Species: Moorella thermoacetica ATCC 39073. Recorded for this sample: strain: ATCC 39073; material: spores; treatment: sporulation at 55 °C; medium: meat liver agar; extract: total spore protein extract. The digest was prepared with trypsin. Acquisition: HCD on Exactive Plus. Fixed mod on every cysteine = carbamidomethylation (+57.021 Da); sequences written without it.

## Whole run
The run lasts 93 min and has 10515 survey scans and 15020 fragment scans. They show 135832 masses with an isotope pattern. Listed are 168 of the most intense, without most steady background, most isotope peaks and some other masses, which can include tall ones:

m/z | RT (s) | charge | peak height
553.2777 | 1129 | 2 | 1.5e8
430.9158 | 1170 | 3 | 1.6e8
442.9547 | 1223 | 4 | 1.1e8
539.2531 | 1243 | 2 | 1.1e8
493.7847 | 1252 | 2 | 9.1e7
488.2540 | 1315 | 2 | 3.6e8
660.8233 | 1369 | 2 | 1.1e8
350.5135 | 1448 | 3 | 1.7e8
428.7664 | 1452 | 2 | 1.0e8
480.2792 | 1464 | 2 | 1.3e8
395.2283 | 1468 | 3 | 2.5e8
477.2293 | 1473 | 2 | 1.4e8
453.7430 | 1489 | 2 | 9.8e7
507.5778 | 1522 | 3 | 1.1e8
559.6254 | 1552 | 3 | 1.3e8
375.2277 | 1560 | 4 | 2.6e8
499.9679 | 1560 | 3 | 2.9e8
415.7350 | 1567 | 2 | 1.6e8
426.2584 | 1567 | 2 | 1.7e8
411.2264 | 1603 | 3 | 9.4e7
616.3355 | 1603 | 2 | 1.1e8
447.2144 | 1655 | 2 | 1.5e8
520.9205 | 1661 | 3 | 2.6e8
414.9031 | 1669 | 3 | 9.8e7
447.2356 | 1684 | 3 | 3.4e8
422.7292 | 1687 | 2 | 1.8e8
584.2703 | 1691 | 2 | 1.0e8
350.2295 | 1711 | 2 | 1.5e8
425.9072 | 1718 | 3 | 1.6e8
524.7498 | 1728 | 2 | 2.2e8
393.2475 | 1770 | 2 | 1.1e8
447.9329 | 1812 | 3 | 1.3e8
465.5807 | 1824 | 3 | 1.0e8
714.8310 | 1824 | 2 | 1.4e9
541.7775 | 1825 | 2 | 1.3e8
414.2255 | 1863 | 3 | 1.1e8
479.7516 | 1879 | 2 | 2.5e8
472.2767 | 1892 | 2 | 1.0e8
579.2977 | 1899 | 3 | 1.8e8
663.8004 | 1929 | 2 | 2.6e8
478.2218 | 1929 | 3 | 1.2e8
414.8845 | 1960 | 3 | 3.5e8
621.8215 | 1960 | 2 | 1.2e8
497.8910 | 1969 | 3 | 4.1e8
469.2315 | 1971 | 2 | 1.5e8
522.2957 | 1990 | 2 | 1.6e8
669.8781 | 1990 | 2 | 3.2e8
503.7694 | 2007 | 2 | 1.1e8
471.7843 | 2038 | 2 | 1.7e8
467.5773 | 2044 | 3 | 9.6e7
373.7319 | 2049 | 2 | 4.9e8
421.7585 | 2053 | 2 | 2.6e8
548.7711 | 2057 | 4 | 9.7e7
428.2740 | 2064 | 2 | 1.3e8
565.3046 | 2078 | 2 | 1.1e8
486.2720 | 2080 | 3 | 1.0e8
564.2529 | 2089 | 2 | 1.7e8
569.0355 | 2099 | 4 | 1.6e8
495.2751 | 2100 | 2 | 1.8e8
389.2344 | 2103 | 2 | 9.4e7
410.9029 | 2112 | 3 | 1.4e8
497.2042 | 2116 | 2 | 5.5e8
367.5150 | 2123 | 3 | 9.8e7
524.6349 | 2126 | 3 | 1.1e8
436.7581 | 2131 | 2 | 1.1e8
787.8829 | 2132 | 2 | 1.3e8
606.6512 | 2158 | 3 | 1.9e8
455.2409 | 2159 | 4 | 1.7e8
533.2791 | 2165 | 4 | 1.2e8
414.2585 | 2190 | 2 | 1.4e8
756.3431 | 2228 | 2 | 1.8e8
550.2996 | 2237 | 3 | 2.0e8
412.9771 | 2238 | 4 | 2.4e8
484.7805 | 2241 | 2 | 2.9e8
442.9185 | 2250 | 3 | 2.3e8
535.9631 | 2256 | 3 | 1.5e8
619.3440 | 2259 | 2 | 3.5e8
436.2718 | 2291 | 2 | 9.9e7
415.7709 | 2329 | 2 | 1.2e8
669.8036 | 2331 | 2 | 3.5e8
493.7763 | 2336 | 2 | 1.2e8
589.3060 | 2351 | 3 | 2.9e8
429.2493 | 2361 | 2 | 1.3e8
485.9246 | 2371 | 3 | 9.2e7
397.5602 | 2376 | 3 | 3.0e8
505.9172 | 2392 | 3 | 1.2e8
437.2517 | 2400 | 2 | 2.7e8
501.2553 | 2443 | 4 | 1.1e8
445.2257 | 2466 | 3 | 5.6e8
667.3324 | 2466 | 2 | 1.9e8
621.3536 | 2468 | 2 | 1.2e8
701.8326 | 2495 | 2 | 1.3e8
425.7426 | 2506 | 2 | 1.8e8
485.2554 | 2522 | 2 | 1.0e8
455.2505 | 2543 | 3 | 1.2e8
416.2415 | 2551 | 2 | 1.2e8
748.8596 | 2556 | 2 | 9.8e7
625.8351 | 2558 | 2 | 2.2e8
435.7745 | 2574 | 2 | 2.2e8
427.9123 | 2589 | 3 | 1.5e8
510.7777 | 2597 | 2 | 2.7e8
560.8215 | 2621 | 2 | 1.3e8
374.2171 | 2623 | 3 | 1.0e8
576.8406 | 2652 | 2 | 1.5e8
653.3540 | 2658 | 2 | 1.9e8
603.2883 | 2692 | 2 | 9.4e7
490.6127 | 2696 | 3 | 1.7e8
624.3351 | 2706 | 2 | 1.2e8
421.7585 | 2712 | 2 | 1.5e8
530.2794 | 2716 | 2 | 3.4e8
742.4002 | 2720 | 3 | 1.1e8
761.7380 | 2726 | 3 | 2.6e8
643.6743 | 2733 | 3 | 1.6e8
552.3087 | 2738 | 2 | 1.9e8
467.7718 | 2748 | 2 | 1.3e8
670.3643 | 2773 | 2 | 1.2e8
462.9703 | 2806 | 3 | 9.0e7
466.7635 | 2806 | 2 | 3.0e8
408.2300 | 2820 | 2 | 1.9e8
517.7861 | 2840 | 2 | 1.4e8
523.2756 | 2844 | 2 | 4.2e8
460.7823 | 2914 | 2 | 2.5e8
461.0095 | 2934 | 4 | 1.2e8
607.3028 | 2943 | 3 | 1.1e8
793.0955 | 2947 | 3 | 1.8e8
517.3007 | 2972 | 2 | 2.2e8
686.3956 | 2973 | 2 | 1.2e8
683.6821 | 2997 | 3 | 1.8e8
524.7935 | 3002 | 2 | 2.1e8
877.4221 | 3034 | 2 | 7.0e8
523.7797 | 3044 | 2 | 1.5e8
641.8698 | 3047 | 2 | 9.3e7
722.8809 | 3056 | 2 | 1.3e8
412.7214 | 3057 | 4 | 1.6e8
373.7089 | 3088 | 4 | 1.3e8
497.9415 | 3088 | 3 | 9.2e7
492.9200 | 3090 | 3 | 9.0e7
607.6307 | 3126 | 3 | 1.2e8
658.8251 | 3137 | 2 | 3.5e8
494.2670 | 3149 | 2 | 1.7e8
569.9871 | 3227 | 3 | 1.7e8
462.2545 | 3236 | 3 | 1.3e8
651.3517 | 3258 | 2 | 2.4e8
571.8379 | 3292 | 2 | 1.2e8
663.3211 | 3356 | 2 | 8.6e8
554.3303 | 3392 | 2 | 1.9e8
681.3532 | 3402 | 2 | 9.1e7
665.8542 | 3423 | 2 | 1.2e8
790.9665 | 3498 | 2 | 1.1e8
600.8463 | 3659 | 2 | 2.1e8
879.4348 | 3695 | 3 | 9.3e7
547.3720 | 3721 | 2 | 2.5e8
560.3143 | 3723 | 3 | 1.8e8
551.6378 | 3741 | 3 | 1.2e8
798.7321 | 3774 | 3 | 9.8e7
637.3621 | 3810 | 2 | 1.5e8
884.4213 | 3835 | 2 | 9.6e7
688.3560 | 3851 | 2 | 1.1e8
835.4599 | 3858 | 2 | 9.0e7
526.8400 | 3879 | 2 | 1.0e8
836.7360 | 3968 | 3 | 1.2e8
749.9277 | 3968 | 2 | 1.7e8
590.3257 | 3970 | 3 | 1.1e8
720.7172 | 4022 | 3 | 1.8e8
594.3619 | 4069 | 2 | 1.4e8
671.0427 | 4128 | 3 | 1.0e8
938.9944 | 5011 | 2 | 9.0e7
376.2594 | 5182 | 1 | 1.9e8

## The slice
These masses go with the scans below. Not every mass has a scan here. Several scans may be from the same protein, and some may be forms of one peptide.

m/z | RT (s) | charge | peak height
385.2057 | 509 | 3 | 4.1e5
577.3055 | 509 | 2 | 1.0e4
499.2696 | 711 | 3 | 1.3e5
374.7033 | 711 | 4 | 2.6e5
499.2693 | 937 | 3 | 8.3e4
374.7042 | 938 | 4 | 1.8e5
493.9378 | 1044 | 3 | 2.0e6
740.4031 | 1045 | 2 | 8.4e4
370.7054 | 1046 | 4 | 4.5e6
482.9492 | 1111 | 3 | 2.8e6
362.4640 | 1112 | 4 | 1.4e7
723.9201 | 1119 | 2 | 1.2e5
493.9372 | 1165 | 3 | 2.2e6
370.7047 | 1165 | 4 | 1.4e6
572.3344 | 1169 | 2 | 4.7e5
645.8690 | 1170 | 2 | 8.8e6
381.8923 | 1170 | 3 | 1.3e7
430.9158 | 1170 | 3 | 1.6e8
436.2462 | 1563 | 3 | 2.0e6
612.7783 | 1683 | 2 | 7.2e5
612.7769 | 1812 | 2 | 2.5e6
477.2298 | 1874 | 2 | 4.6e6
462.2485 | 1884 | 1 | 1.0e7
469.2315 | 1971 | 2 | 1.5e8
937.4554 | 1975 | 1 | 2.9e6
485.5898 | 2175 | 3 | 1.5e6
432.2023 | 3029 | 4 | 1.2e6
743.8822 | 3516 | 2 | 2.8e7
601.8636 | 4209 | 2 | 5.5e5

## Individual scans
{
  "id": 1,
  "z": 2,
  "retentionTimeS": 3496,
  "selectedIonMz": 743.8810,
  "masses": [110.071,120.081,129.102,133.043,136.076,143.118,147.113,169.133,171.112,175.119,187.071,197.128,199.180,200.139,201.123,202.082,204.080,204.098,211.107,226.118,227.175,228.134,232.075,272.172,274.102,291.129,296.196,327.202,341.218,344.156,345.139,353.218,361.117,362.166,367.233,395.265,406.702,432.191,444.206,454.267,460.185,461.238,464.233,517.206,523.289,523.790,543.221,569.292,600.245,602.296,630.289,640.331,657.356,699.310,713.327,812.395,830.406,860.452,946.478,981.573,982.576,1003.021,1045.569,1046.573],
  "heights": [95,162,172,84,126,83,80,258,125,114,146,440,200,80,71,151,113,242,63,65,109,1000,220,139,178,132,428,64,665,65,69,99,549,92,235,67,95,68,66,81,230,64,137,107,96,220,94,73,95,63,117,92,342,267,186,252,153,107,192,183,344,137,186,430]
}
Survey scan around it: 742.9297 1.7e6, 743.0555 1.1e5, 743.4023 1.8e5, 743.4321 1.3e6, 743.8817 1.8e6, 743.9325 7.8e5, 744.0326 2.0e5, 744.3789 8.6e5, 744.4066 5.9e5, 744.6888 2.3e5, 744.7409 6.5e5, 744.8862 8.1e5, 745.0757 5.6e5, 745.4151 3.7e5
Interpreted peaks: y2 204.098; y3 291.129; y4 362.166; y5 461.238; y7 657.356; b2 232.075; b3 361.117; b4 460.185; b5 517.206; b6 630.289; b8 830.406; y2-NH3 187.071; y3-NH3 274.102; y4-H2O 344.156; y4-NH3 345.139; y5-NH3 444.206; y7-NH3 640.331; b7-H2O 713.327; b8-H2O 812.395; a1 133.043; a2 204.080; a4 432.191; a6 602.296; internal-VPV 296.196; internal-PVVA 367.233; internal-VPVV 395.265; internal-PVVAS 454.267
Candidate sequences:
* CAEVGITVPVVASNA (0.99)
Protein: Oxalate oxidoreductase subunit beta (Moth_1591, Q2RI42)

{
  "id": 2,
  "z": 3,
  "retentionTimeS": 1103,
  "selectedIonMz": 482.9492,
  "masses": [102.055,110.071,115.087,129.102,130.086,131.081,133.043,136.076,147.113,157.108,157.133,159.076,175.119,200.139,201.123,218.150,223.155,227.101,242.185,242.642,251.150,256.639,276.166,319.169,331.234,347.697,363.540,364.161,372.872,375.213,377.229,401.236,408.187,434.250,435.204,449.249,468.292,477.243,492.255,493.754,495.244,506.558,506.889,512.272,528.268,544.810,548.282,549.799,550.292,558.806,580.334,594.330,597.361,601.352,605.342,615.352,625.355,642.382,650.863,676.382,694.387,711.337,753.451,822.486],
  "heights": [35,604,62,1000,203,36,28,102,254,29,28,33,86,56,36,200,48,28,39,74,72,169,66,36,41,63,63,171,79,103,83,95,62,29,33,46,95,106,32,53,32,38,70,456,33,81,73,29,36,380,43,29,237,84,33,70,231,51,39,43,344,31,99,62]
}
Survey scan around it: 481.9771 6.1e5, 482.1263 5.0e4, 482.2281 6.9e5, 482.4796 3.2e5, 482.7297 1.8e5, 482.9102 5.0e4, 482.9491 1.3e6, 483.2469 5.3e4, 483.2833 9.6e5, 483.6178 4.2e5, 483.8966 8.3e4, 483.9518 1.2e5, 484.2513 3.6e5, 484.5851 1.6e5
Interpreted peaks: y1 147.113; y2 218.150; y3 331.234; y4 468.292; y6 694.387; y6++ 347.697; y7 822.486; b3 375.213; b4 512.272; b4++ 256.639; b5 625.355; b6 753.451; b6++ 377.229; b9++ 558.806; b10++ 615.352; b11++ 650.863; y1-H2O 129.102; y1-NH3 130.086; y2-H2O 200.139; y2-NH3 201.123; y6-H2O 676.382; b4-NH3 495.244; b9-H2O++ 549.799; b9-NH3++ 550.292; a5 597.361; internal-HL-CO 223.155; internal-PE 227.101; internal-LK 242.185; internal-HL 251.150; internal-PEH 364.161; internal-PEHI 477.243; internal-KPEH 492.255; internal-PEHIA 548.282; imm. E 102.055; imm. H 110.071
Candidate sequences:
* RFAHLKPEHIAK (0.99)
Protein: Oxalate oxidoreductase subunit beta (Moth_1591, Q2RI42)

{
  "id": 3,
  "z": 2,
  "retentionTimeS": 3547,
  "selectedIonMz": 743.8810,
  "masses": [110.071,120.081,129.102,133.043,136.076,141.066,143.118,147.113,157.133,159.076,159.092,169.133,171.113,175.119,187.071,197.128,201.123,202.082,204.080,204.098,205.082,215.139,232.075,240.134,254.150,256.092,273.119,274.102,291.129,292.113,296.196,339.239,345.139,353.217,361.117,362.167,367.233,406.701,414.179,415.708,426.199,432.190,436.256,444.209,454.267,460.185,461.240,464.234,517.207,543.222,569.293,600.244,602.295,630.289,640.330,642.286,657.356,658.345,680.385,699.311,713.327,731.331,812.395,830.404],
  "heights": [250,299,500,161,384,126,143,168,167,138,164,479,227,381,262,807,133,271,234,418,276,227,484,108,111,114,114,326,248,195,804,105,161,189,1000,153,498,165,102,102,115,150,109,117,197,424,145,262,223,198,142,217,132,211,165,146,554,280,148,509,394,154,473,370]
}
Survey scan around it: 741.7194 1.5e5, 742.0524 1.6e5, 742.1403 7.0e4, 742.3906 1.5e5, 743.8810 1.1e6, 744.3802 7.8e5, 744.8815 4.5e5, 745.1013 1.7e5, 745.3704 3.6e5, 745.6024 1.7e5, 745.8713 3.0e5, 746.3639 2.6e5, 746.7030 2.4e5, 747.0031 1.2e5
The same precursor as scan 1. Recurring here: that scan's b5, b6, b8, y2, y3, y4, y5 and y7.
Interpreted peaks: y2 204.098; y3 291.129; y4 362.167; y5 461.240; y7 657.356; b2 232.075; b3 361.117; b4 460.185; b5 517.207; b6 630.289; b7 731.331; b8 830.404; y2-NH3 187.071; y3-H2O 273.119; y3-NH3 274.102; y4-NH3 345.139; y5-NH3 444.209; y7-NH3 640.330; b7-H2O 713.327; b8-H2O 812.395; a1 133.043; a2 204.080; a4 432.190; a6 602.295; internal-VPV 296.196; internal-PVVA 367.233; internal-PVVAS 454.267
Candidate sequences:
* CAEVGITVPVVASNA (0.99)
Protein: Oxalate oxidoreductase subunit beta (Moth_1591, Q2RI42)

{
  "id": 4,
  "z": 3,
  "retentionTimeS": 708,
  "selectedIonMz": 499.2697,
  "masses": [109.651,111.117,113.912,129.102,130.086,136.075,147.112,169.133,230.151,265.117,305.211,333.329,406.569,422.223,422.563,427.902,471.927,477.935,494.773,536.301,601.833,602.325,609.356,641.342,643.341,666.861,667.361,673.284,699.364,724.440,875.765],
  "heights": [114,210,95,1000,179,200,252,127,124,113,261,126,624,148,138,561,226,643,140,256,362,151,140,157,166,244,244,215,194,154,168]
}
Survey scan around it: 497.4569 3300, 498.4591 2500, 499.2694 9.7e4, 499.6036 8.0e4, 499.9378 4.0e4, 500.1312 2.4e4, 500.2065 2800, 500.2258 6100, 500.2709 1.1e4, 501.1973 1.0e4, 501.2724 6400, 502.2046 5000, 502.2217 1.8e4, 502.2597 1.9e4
Interpreted peaks: y1 147.112; y5 673.284; y10++ 641.342; y10+++ 427.902; b6 724.440; b10++ 601.833; y1-H2O 129.102; y1-NH3 130.086; y2-CH4SO 230.151; precursor-CH4SO+++ 477.935; imm. Y 136.075
Candidate sequences:
* VDKRKPVSEYM[Oxidation]K (0.90)
Protein: Oxalate oxidoreductase subunit beta (Moth_1591, Q2RI42)

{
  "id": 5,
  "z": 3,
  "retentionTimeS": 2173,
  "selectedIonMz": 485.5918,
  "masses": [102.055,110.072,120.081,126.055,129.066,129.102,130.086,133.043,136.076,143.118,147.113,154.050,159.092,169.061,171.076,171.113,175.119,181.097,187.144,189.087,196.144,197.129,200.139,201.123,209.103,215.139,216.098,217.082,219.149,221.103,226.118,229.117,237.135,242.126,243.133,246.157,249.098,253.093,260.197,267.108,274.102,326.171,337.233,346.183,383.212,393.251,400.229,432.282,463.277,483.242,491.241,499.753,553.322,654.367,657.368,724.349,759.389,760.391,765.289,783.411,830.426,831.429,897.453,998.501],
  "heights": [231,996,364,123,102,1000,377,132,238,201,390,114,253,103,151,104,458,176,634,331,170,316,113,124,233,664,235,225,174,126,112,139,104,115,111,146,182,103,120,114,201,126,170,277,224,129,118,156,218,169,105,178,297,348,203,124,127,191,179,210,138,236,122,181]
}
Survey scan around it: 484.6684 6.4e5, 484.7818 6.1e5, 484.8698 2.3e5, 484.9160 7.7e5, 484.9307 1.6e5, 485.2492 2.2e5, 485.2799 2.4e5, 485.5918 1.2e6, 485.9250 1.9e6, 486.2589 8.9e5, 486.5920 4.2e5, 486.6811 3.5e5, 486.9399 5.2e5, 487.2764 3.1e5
Interpreted peaks: y1 175.119; y2 246.157; y3 383.212; y5 553.322; y6 654.367; y7 783.411; y8 897.453; y9 998.501; y9++ 499.753; b2 243.133; y9-NH3++ 491.241; b3-H2O 326.171; a1 102.055; a2 215.139; imm. H 110.072
Candidate sequences:
* ELTITNETGLHAR (0.99)
Protein: Phosphocarrier protein HPr (Moth_0015, Q2RMI4)

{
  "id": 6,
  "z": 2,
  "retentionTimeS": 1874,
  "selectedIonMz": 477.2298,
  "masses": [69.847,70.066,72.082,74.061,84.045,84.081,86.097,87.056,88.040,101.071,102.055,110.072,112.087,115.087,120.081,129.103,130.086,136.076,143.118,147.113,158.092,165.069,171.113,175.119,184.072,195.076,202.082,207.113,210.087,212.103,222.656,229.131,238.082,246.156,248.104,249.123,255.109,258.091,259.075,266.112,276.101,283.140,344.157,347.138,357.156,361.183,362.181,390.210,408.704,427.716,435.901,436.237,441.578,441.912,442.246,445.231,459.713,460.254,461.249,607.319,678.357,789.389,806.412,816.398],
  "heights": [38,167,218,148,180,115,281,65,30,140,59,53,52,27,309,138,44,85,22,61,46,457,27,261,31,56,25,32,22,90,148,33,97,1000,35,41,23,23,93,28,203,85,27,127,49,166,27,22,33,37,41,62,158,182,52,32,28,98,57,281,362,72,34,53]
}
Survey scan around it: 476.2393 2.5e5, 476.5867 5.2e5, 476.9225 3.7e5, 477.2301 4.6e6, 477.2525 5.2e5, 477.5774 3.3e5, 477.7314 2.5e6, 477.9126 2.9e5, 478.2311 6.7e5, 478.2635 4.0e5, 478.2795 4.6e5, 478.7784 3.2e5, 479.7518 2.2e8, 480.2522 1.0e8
Interpreted peaks: y1 175.119; y2 246.156; y3 361.183; y4 460.254; y5 607.319; y6 678.357; y7 806.412; b2 276.101; b3 347.138; y1-NH3 158.092; y2-NH3 229.131; y3-NH3 344.157; y7-NH3 789.389; b2-CH4SO 212.103; b2-H2O 258.091; b2-NH3 259.075; b3-CH4SO 283.140; a2 248.104; precursor-CH4SO++ 445.231; imm. V 72.082; imm. Q-NH3 84.045; imm. D 88.040; imm. Q 101.071; imm. R-NH3 112.087; imm. F 120.081
Candidate sequences:
* M[Oxidation]QAFVDAR (0.99)
Protein: Oxalate oxidoreductase subunit beta (Moth_1591, Q2RI42)

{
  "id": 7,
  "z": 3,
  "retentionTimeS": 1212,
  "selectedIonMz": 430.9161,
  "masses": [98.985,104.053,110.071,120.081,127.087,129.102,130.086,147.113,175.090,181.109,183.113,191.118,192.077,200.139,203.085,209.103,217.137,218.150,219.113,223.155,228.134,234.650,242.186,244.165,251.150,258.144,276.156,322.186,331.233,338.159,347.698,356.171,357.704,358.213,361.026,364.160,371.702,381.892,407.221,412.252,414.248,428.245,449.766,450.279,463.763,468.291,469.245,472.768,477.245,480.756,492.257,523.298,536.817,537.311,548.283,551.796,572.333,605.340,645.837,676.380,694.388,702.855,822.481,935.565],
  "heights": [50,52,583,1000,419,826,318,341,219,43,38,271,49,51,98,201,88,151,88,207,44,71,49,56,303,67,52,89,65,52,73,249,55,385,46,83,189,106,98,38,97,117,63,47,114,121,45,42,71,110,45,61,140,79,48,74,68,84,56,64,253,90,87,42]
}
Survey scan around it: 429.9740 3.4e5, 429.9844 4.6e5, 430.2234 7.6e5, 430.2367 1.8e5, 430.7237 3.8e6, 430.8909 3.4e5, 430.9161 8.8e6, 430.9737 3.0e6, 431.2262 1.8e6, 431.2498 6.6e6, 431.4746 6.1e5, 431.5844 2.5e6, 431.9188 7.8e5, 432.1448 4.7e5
Compared with scan 2, this peptide measures about 156.10 Da lighter. The peaks in common include scan 2's y1, y2, y3, y4, y6, y6++ and y7. Moved by the same mass, divided by the ion's charge: scan 2's b3 to 219.113 (b2 here), b4 to 356.171 (b3 here), b9++ to 480.756 (b8++ here).
Interpreted peaks: y1 147.113; y2 218.150; y3 331.233; y4 468.291; y4++ 234.650; y6 694.388; y6++ 347.698; y7 822.481; y8 935.565; y9++ 536.817; y9+++ 358.213; y10++ 572.333; y10+++ 381.892; b2 219.113; b3 356.171; b8++ 480.756; y1-H2O 129.102; y1-NH3 130.086; y2-H2O 200.139; y4-H2O 450.279; b3-H2O 338.159; a2 191.118; internal-AH-CO 181.109; internal-AH 209.103; internal-HL-CO 223.155; internal-LK 242.186; internal-HL 251.150; internal-AHL 322.186; internal-PEH 364.160; internal-PEHI 477.245; internal-KPEH 492.257; internal-PEHIA 548.283; imm. H 110.071; imm. F 120.081
Candidate sequences:
* FAHLKPEHIAK (0.99)
Protein: Oxalate oxidoreductase subunit beta (Moth_1591, Q2RI42)

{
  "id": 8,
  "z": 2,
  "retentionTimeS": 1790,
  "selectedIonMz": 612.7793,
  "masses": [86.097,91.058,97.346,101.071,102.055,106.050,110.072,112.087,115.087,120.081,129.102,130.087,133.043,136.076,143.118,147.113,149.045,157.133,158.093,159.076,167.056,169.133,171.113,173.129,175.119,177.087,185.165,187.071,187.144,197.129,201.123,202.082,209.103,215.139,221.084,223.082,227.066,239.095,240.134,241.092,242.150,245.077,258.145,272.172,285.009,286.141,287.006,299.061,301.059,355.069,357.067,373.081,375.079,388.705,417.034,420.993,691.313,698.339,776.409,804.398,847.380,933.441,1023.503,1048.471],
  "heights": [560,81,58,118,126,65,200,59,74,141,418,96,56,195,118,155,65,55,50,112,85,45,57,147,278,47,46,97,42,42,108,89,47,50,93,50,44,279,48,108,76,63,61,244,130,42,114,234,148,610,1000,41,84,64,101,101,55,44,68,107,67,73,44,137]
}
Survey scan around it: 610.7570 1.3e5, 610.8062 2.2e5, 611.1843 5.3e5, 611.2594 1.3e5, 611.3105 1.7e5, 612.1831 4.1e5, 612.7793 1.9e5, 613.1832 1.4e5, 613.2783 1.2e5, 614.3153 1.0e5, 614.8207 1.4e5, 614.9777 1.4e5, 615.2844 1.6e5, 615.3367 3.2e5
Interpreted peaks: y1 106.050; y2 177.087; b2 202.082; b6 691.313; b7 804.398; b8 933.441; b9 1048.471; y2-H2O 159.076; a7 776.409; imm. L/I 86.097; imm. E 102.055; imm. R-NH3 112.087; imm. F 120.081
Candidate sequences:
* SNFREGIEDAS (0.99)
Protein: Phosphocarrier protein HPr (Moth_0015, Q2RMI4)

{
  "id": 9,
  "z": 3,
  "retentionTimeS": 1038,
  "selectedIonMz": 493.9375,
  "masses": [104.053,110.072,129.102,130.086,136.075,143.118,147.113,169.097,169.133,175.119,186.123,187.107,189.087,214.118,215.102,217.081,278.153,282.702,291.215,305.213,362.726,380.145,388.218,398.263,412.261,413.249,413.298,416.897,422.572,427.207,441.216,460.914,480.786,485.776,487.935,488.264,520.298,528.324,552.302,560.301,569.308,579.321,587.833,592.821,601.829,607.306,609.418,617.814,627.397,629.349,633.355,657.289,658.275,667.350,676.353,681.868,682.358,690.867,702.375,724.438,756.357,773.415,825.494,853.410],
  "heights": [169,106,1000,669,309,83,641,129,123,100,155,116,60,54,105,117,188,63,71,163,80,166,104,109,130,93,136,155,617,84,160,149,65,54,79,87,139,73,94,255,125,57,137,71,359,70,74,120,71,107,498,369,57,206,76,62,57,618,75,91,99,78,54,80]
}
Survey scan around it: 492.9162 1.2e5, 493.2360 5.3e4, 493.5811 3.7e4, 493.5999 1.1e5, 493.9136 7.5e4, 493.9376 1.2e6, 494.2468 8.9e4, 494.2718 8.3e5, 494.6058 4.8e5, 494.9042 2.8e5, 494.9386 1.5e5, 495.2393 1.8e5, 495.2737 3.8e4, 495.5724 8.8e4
Compared with scan 4, the neutral mass is about 16.00 Da lighter. The peaks in common include that scan's b6, b10++ and y1. Moved by the same mass, divided by the ion's charge: that scan's y5 to 657.289, y10++ to 633.355, y10+++ to 422.572.
Interpreted peaks: y1 147.113; y2 278.153; y3 441.216; y5 657.289; y6 756.357; y7 853.410; y7++ 427.207; y9++ 569.308; y10++ 633.355; y10+++ 422.572; y11++ 690.867; y11+++ 460.914; b2 215.102; b5 627.397; b6 724.438; b6++ 362.726; b7++ 412.261; b9++ 520.298; b10++ 601.829; b11++ 667.350; y1-H2O 129.102; y1-NH3 130.086; y9-H2O++ 560.301; y11-H2O++ 681.868; y11-NH3++ 682.358; b10-H2O++ 592.821; a2 187.107; precursor-H2O+++ 487.935; precursor-NH3+++ 488.264; internal-SE-CO 189.087; internal-SE 217.081; internal-SEY 380.145; internal-KRK 413.298; internal-DKRK 528.324; imm. M 104.053; imm. Y 136.075
Candidate sequences:
* VDKRKPVSEYMK (0.99)
Protein: Oxalate oxidoreductase subunit beta (Moth_1591, Q2RI42)

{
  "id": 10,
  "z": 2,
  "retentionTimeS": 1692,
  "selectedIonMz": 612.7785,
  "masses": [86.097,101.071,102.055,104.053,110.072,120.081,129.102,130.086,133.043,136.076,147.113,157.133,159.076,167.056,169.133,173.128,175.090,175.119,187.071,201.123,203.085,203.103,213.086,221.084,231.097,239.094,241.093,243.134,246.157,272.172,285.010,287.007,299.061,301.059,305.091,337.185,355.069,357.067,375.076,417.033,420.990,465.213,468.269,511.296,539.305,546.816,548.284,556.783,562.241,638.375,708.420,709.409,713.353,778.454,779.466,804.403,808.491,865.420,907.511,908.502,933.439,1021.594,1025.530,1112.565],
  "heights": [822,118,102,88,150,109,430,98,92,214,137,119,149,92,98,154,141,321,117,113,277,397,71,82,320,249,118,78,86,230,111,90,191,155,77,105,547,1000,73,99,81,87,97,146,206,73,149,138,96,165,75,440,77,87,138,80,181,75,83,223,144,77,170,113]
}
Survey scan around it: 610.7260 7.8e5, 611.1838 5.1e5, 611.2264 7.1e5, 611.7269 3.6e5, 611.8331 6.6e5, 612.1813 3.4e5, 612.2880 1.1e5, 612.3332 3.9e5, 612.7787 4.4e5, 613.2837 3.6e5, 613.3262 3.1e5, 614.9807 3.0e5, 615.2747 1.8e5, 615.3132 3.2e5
Interpreted peaks: b7 804.403; b8 933.439; y2-H2O 159.076; imm. L/I 86.097; imm. E 102.055; imm. F 120.081
Candidate sequences:
* SNFREGIEDAS (0.60)
Protein: Phosphocarrier protein HPr (Moth_0015, Q2RMI4), if the peptide is right

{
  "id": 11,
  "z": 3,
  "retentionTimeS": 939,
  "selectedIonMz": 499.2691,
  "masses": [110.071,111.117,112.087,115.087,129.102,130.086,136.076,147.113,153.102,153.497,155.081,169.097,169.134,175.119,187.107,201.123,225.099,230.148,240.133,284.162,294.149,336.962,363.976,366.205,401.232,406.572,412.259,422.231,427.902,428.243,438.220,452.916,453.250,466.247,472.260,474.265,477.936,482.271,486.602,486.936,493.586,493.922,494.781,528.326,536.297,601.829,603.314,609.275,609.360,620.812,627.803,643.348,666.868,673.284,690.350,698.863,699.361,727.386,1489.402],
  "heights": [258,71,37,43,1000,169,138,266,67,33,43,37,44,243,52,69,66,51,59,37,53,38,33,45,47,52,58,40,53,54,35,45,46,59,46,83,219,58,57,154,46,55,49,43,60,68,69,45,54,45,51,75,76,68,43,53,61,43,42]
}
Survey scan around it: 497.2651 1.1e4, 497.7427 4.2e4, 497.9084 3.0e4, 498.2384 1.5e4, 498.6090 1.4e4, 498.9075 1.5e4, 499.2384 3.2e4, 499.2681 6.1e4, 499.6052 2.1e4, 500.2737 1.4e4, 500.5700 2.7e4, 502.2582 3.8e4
Same precursor as scan 4, but 4 min later. Recurring here: that scan's b10++, y1, y5 and y10+++.
Interpreted peaks: y1 147.113; y2 294.149; y5 673.284; y10+++ 427.902; y11++ 698.863; y11+++ 466.247; b7++ 412.259; b10++ 601.829; y1-H2O 129.102; y1-NH3 130.086; y2-CH4SO 230.148; y11-CH4SO++ 666.868; y11-NH3++ 690.350; b4-NH3 482.271; a2 187.107; precursor-CH4SO+++ 477.936; internal-PVS 284.162; internal-DKRK 528.326; imm. R-NH3 112.087; imm. Y 136.076; y11++ isotope 699.361
Candidate sequences:
* VDKRKPVSEYM[Oxidation]K (0.90)
Protein: Oxalate oxidoreductase subunit beta (Moth_1591, Q2RI42)

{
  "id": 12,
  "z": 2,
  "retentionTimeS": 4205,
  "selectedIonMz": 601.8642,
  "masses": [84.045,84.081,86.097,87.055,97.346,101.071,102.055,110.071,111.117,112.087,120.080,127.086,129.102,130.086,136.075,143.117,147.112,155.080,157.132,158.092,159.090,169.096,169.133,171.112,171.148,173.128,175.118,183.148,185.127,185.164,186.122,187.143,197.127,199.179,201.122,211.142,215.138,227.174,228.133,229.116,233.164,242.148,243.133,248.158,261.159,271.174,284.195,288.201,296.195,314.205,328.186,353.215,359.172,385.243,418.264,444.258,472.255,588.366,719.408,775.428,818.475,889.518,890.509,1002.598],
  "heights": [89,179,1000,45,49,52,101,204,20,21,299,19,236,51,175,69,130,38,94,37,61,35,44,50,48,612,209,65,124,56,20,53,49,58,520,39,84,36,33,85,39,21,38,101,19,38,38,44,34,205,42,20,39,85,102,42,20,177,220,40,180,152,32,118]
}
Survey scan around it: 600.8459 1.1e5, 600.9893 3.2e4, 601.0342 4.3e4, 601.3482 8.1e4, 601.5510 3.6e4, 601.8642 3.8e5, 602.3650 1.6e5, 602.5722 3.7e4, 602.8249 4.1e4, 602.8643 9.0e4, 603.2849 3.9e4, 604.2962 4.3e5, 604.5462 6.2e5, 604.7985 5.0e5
Interpreted peaks: y1 147.112; y2 248.158; y4 418.264; y6 588.366; y7 719.408; y8 818.475; y9 889.518; y10 1002.598; b2 201.122; b3 314.205; b4 385.243; y1-H2O 129.102; y1-NH3 130.086; b3-H2O 296.195; a2 173.128; internal-AV-CO 143.117; internal-LA-CO 157.132; internal-AV 171.112; internal-LA 185.127; internal-IT-CO 187.143; internal-IT-H2O 197.127; internal-IL-CO 199.179; internal-IT 215.138; internal-IL 227.174; internal-GLG 228.133; internal-LAV 284.195; internal-AVMG 359.172; imm. K-NH3 84.081; imm. L/I 86.097
Candidate sequences:
* SILAVMGLGITK (0.99)
Protein: Phosphocarrier protein HPr (Moth_0015, Q2RMI4)

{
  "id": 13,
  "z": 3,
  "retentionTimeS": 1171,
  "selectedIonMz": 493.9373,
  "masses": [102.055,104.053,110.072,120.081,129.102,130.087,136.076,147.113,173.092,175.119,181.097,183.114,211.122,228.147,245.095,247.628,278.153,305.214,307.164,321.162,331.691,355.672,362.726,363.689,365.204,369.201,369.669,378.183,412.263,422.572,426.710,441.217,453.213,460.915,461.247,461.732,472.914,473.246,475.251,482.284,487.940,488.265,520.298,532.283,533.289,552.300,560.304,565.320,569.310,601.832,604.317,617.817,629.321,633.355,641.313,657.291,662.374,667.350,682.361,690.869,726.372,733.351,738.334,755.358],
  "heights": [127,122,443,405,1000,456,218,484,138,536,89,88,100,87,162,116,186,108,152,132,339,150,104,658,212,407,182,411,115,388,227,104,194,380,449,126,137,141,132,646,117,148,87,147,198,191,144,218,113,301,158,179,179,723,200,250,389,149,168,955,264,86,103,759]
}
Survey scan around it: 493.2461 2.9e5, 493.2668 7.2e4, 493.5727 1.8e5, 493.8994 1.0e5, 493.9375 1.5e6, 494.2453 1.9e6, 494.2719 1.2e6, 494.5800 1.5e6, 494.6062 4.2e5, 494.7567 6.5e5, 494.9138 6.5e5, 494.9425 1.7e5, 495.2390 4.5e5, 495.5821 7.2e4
The same precursor as scan 9, but 2 min later. The peaks in common include scan 9's y2, y3, y5, y9++, y10++, y10+++, y11++ and y11+++.
Interpreted peaks: y1 147.113; y2 278.153; y3 441.217; y5 657.291; y9++ 569.310; y10++ 633.355; y10+++ 422.572; y11++ 690.869; y11+++ 460.915; b6++ 362.726; b7++ 412.263; b9++ 520.298; b10++ 601.832; b11++ 667.350; y1-H2O 129.102; y1-NH3 130.087; y9-H2O++ 560.304; y11-NH3++ 682.361; precursor-NH3+++ 488.265; imm. E 102.055; imm. M 104.053; imm. Y 136.076; y11+++ isotope 461.247
Candidate sequences:
* VDKRKPVSEYMK (0.99)
Protein: Oxalate oxidoreductase subunit beta (Moth_1591, Q2RI42)
Another precursor seems to contribute: ARHEFNPM[Oxidation]LGHR, 3+, precursor 494.25. Ions: y1 175.119; b2 228.147; b3 365.204; y3 369.201; y4 482.284; y5 629.321; b5 641.313; y6 726.372; b6 755.358

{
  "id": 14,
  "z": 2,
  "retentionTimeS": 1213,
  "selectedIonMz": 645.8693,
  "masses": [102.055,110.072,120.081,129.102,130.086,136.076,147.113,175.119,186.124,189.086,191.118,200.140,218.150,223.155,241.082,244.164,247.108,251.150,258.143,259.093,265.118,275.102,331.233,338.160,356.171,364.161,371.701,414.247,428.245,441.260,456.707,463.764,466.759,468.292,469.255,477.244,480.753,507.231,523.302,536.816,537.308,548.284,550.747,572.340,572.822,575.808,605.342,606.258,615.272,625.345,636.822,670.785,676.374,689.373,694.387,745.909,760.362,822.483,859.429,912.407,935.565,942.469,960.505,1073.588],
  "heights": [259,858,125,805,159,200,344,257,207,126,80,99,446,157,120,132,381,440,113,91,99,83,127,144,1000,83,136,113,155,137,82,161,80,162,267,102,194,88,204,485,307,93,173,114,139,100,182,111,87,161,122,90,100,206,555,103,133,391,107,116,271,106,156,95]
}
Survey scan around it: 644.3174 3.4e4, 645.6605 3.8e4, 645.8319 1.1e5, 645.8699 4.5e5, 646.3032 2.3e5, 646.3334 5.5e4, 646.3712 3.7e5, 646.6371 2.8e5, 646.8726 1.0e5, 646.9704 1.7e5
Same neutral mass as scan 7, in a different charge state and at about the same time. Shared peaks include scan 7's y2, y3, y4, y6, y7, y8, y9++ and y10++.
Interpreted peaks: y1 147.113; y2 218.150; y3 331.233; y4 468.292; y6 694.387; y7 822.483; y8 935.565; y9++ 536.816; y10++ 572.340; b3 356.171; b4 469.255; b8 960.505; b8++ 480.753; b9 1073.588; b10++ 572.822; y1-H2O 129.102; y1-NH3 130.086; y2-H2O 200.140; y6-H2O 676.374; b3-H2O 338.160; a2 191.118; a4 441.260; internal-HL-CO 223.155; internal-HL 251.150; internal-PEH 364.161; internal-PEHI 477.244; internal-PEHIA 548.284; imm. E 102.055; imm. H 110.072; imm. F 120.081
Candidate sequences:
* FAHLKPEHIAK (0.99)
Protein: Oxalate oxidoreductase subunit beta (Moth_1591, Q2RI42)

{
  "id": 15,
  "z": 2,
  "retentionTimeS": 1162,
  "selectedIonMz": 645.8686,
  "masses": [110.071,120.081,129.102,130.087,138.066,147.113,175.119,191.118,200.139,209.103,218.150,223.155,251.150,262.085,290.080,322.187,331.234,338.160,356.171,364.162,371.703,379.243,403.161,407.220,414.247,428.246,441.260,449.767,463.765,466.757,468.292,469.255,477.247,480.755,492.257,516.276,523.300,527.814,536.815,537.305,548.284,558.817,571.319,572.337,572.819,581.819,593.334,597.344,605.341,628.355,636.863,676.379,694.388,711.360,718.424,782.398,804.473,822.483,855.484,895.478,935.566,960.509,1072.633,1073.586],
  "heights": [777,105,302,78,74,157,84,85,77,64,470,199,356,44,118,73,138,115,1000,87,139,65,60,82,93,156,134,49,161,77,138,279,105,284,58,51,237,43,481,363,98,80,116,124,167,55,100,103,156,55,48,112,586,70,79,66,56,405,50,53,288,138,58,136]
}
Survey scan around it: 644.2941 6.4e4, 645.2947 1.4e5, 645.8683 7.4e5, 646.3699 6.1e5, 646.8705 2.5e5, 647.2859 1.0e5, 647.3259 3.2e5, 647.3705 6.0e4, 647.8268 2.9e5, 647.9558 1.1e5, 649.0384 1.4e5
The same precursor as scan 14. The peaks in common include scan 14's y2, y3, y4, y6, y7, y8, y9++ and y10++.
Interpreted peaks: y1 147.113; y2 218.150; y3 331.234; y4 468.292; y6 694.388; y7 822.483; y8 935.566; y9 1072.633; y9++ 536.815; y10++ 572.337; b3 356.171; b4 469.255; b5 597.344; b8 960.509; b8++ 480.755; b9 1073.586; b10++ 572.819; y1-H2O 129.102; y1-NH3 130.087; y2-H2O 200.139; y6-H2O 676.379; y7-H2O 804.473; y9-H2O++ 527.814; b3-H2O 338.160; a2 191.118; a4 441.260; precursor-H2O++ 636.863; internal-AH 209.103; internal-HL-CO 223.155; internal-HL 251.150; internal-AHL 322.187; internal-PEH 364.162; internal-HLK 379.243; internal-PEHI 477.247; internal-KPEH 492.257; internal-PEHIA 548.284; imm. H 110.071; imm. F 120.081
Candidate sequences:
* FAHLKPEHIAK (0.99)
Protein: Oxalate oxidoreductase subunit beta (Moth_1591, Q2RI42)

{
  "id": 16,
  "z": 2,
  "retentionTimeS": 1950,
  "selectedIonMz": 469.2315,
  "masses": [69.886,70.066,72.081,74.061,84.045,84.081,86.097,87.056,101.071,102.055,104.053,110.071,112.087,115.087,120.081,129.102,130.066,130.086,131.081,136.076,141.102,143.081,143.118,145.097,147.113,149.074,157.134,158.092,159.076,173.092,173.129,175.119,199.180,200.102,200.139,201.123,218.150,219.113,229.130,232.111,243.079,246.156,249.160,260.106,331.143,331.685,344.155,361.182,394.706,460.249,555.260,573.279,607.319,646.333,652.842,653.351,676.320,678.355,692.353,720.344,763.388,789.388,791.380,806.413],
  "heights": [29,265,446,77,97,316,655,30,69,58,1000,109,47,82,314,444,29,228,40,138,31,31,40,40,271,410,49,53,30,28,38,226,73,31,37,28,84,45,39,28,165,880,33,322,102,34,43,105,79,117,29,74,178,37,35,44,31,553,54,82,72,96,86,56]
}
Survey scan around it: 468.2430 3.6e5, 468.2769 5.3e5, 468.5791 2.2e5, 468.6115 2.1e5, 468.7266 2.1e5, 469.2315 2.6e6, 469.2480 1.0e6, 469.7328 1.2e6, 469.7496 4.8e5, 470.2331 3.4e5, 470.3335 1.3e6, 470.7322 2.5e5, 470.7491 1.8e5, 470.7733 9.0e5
Against scan 6, this peptide measures about 16.00 Da lighter. Shared peaks include scan 6's y1, y2, y3, y4, y5, y6 and y7. Moved by the same mass: that scan's b2 to 260.106, b3 to 331.143.
Interpreted peaks: y1 175.119; y2 246.156; y3 361.182; y4 460.249; y5 607.319; y6 678.355; y7 806.413; b2 260.106; b3 331.143; y1-NH3 158.092; y2-NH3 229.130; y3-NH3 344.155; y7-NH3 789.388; y7-H2O++ 394.706; b2-NH3 243.079; a2 232.111; internal-QA 200.102; internal-AF 219.113; imm. V 72.081; imm. Q-NH3 84.045; imm. Q 101.071; imm. M 104.053; imm. R-NH3 112.087; imm. F 120.081
Candidate sequences:
* MQAFVDAR (0.99)
Protein: Oxalate oxidoreductase subunit beta (Moth_1591, Q2RI42)

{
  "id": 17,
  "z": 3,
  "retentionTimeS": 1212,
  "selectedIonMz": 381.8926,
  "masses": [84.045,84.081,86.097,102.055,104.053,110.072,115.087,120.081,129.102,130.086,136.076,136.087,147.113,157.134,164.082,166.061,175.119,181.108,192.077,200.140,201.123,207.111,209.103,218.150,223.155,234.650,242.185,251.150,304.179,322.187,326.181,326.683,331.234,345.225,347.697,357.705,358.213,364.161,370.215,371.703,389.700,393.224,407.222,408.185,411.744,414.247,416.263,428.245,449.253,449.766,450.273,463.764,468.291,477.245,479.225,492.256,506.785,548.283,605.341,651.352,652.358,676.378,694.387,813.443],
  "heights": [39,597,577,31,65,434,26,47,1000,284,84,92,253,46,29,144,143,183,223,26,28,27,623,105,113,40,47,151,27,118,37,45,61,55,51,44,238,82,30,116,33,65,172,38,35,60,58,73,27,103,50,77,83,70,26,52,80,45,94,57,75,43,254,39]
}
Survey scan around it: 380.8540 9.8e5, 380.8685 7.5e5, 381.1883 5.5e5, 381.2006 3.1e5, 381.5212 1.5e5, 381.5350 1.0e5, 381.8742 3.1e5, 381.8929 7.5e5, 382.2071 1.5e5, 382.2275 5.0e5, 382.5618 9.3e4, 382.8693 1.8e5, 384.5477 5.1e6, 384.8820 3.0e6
Compared with scan 15, the neutral mass is about 147.07 Da lighter. The two peak together, so the shorter may have broken off the longer in the ion source. The peaks in common include scan 15's y1, y2, y3, y4 and y6. Moved by the same mass, divided by the ion's charge: that scan's b3 to 209.103 (b2 here), b4 to 322.187 (b3 here), b8 to 813.443 (b7 here), b8++ to 407.222 (b7++ here).
Interpreted peaks: y1 147.113; y2 218.150; y3 331.234; y4 468.291; y4++ 234.650; y6 694.387; y6++ 347.697; y7++ 411.744; y9+++ 358.213; b2 209.103; b3 322.187; b6 676.378; b7 813.443; b7++ 407.222; b8++ 463.764; y1-H2O 129.102; y1-NH3 130.086; y2-H2O 200.140; y2-NH3 201.123; b3-H2O 304.179; a2 181.108; internal-HL-CO 223.155; internal-LK 242.185; internal-HL 251.150; internal-PEH 364.161; internal-PEHI 477.245; internal-KPEH 492.256; internal-PEHIA 548.283; imm. E-H2O 84.045; imm. K-NH3 84.081; imm. L/I 86.097; imm. E 102.055; imm. H 110.072
Candidate sequences:
* AHLKPEHIAK (0.99)
Protein: Oxalate oxidoreductase subunit beta (Moth_1591, Q2RI42)

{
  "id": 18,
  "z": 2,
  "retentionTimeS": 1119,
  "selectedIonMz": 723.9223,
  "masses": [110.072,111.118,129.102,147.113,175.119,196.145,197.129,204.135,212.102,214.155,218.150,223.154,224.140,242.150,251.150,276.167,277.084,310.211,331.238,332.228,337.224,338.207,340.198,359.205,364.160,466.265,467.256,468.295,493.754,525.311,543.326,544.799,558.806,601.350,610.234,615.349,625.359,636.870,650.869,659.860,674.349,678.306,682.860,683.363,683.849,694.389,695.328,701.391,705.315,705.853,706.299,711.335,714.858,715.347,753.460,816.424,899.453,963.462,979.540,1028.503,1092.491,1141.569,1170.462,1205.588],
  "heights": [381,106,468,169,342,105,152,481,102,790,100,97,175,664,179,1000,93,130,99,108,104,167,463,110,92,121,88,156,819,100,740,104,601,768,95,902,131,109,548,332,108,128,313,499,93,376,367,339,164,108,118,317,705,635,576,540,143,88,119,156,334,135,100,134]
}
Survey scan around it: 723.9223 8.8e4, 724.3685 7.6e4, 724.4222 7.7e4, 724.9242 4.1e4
The same neutral mass as scan 2, at another charge and at about the same time. Shared peaks include that scan's b9++, b10++, b11++, y1, y2, y3, y4 and y6.
Interpreted peaks: y1 147.113; y2 218.150; y3 331.238; y4 468.295; y6 694.389; b5 625.359; b6 753.460; b8 979.540; b9++ 558.806; b10++ 615.349; b11++ 650.869; y1-H2O 129.102; y11-H2O++ 636.870; internal-PEH 364.160; imm. H 110.072
Candidate sequences:
* RFAHLKPEHIAK (0.99)
Protein: Oxalate oxidoreductase subunit beta (Moth_1591, Q2RI42)
Another precursor seems to contribute: QLIEM[Oxidation]DGTPNKGK, 2+, precursor 723.87. Ions: y2 204.135; b2 242.150; y3 332.228; y5 543.326; y7 701.391; y8 816.424; y9 963.462; y11 1205.588

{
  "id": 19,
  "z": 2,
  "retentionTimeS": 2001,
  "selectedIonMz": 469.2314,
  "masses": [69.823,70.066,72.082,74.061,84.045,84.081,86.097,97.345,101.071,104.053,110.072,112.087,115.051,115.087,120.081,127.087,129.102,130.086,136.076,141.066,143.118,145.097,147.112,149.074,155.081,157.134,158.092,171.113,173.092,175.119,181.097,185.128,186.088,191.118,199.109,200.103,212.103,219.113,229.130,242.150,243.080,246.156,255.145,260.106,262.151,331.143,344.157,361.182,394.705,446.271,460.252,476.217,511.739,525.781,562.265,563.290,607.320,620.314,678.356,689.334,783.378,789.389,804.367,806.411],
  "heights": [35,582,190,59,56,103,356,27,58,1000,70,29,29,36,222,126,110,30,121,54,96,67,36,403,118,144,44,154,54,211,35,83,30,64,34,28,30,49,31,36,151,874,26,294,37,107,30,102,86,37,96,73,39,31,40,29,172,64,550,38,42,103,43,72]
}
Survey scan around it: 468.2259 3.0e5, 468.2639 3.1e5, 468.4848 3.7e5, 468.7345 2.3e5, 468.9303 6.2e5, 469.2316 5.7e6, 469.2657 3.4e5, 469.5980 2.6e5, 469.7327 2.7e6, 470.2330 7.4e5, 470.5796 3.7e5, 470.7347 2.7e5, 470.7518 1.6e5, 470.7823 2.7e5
The same precursor as scan 16. The peaks in common include scan 16's b3, y1, y2, y3, y4, y5, y6 and y7.
Interpreted peaks: y1 175.119; y2 246.156; y3 361.182; y4 460.252; y5 607.320; y6 678.356; y7 806.411; b2 260.106; b3 331.143; y1-NH3 158.092; y2-NH3 229.130; y3-NH3 344.157; y7-NH3 789.389; y7-H2O++ 394.705; b2-NH3 243.080; internal-AF-CO 191.118; internal-QA 200.103; internal-AF 219.113; imm. V 72.082; imm. Q-NH3 84.045; imm. Q 101.071; imm. M 104.053; imm. R-NH3 112.087; imm. F 120.081
Candidate sequences:
* MQAFVDAR (0.99)
Protein: Oxalate oxidoreductase subunit beta (Moth_1591, Q2RI42)

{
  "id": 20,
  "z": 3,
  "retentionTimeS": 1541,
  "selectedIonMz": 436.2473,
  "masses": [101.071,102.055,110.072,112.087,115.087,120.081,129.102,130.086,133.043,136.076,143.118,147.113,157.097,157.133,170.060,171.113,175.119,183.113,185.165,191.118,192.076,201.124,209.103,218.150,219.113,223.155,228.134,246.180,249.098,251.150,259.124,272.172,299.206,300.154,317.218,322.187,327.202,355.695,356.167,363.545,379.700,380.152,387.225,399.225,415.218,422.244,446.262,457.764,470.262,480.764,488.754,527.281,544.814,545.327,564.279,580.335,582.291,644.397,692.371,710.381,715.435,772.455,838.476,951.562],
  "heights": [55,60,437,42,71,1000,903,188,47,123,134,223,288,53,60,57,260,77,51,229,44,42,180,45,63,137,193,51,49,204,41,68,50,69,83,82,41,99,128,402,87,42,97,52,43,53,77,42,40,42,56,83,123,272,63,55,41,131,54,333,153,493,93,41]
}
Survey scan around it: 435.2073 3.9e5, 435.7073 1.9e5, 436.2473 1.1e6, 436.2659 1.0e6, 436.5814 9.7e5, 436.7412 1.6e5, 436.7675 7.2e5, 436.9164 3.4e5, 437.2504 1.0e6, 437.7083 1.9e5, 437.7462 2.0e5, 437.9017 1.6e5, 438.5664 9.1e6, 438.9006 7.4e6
Compared with scan 7, this peptide measures about 15.99 Da heavier. The peaks in common include scan 7's b2, y1 and y2. Moved by the same mass, divided by the ion's charge: scan 7's b8++ to 488.754, y6 to 710.381, y6++ to 355.695, y7 to 838.476, y8 to 951.562.
Interpreted peaks: y1 147.113; y2 218.150; y6 710.381; y6++ 355.695; y7 838.476; y8 951.562; y9++ 544.814; y9+++ 363.545; y10++ 580.335; y10+++ 387.225; b2 219.113; b8++ 488.754; y1-H2O 129.102; y1-NH3 130.086; y2-NH3 201.124; y6-H2O 692.371; a2 191.118; internal-AHL 322.187; internal-PEH[Oxidation]IA 564.279; imm. E 102.055; imm. H 110.072; imm. F 120.081
Candidate sequences:
* FAHLKPEH[Oxidation]IAK (0.55)
* FAHLKP[Oxidation]EHIAK (0.20)
Same sequence; the site is what is uncertain.
Protein: Oxalate oxidoreductase subunit beta (Moth_1591, Q2RI42), if the peptide is right

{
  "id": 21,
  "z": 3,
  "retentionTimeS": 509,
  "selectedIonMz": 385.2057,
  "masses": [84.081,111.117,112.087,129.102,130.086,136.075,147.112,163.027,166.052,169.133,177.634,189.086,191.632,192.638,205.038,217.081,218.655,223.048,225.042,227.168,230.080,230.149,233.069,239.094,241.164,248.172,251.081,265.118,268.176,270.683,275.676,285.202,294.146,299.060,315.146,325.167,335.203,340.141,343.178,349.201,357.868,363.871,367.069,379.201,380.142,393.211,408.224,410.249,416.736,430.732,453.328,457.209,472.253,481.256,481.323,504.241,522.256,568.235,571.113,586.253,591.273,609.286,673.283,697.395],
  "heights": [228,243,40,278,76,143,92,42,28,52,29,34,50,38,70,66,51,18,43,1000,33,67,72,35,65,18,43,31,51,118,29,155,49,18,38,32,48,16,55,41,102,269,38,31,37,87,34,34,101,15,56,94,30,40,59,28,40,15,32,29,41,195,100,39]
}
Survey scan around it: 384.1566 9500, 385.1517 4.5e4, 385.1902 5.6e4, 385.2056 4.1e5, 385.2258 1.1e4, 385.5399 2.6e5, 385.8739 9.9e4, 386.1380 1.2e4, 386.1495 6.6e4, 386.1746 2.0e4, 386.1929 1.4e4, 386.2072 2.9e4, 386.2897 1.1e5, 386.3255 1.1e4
Against scan 11, this peptide measures about 342.19 Da lighter. Shared peaks include scan 11's y1, y2 and y5. Shifted by that mass, divided by the ion's charge: scan 11's b7++ to 241.164 (b4++ here), b10++ to 430.732 (b7++ here).
Interpreted peaks: y1 147.112; y2 294.146; y3 457.209; y4 586.253; y5 673.283; b2 285.202; b3++ 191.632; b4 481.323; b4++ 241.164; b6 697.395; b6++ 349.201; b7++ 430.732; y1-H2O 129.102; y1-NH3 130.086; y2-CH4SO 230.149; y3-CH4SO 393.211; y4-CH4SO 522.256; y4-H2O 568.235; y5-CH4SO 609.286; b2-NH3 268.176; b5-H2O++ 275.676; a4 453.328; precursor-CH4SO+++ 363.871; precursor-H2O+++ 379.201; internal-SEY 380.142; imm. K-NH3 84.081; imm. R-NH3 112.087; imm. Y 136.075
Candidate sequences:
* RKPVSEYM[Oxidation]K (0.99)
Protein: Oxalate oxidoreductase subunit beta (Moth_1591, Q2RI42)

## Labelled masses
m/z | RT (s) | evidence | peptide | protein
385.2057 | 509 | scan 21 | RKPVSEYM[Oxidation]K | Moth_1591
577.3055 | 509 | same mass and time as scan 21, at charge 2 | RKPVSEYM[Oxidation]K | Moth_1591
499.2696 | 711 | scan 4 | VDKRKPVSEYM[Oxidation]K | Moth_1591
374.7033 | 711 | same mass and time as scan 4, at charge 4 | VDKRKPVSEYM[Oxidation]K | Moth_1591
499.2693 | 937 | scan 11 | VDKRKPVSEYM[Oxidation]K | Moth_1591
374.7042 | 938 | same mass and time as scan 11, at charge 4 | VDKRKPVSEYM[Oxidation]K | Moth_1591
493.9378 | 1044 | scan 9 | VDKRKPVSEYMK | Moth_1591
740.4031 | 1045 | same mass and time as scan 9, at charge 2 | VDKRKPVSEYMK | Moth_1591
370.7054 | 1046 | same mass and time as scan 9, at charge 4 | VDKRKPVSEYMK | Moth_1591
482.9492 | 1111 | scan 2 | RFAHLKPEHIAK | Moth_1591
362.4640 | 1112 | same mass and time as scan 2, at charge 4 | RFAHLKPEHIAK | Moth_1591
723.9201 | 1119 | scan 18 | RFAHLKPEHIAK | Moth_1591
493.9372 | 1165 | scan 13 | VDKRKPVSEYMK | Moth_1591
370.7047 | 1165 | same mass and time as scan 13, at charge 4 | VDKRKPVSEYMK | Moth_1591
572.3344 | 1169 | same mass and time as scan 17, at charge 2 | AHLKPEHIAK | Moth_1591
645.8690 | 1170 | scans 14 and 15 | FAHLKPEHIAK | Moth_1591
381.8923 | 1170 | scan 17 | AHLKPEHIAK | Moth_1591
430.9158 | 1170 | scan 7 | FAHLKPEHIAK | Moth_1591
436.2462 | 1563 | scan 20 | FAHLKPEH[Oxidation]IAK (uncertain) | Moth_1591, if the peptide is right
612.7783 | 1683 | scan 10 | SNFREGIEDAS (uncertain) | Phosphocarrier protein HPr (Q2RMI4), if the peptide is right
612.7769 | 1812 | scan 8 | SNFREGIEDAS | Phosphocarrier protein HPr (Q2RMI4)
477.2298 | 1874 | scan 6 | M[Oxidation]QAFVDAR | Moth_1591
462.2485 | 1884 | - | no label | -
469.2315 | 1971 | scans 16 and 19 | MQAFVDAR | Moth_1591
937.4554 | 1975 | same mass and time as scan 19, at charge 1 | MQAFVDAR | Moth_1591
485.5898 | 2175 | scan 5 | ELTITNETGLHAR | Phosphocarrier protein HPr (Q2RMI4)
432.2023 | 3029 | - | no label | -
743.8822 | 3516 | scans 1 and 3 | CAEVGITVPVVASNA | Moth_1591
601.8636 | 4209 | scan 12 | SILAVMGLGITK | Phosphocarrier protein HPr (Q2RMI4)

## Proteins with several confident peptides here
- Scans 1, 2, 3, 4, 6, 7, 9, 11, 13, 14, 15, 16, 17, 18, 19 and 21: 7 peptides of Oxalate oxidoreductase subunit beta (Moth_1591, Q2RI42). These scans cover residues 265-276 and 280-314 of its 314 residues. Scan 20 may belong here too.
- Scans 5, 8 and 12: 3 peptides of Phosphocarrier protein HPr (Moth_0015, Q2RMI4). These scans cover residues 5-17, 46-57 and 83-93 of its 93 residues. Scan 10 may belong here too.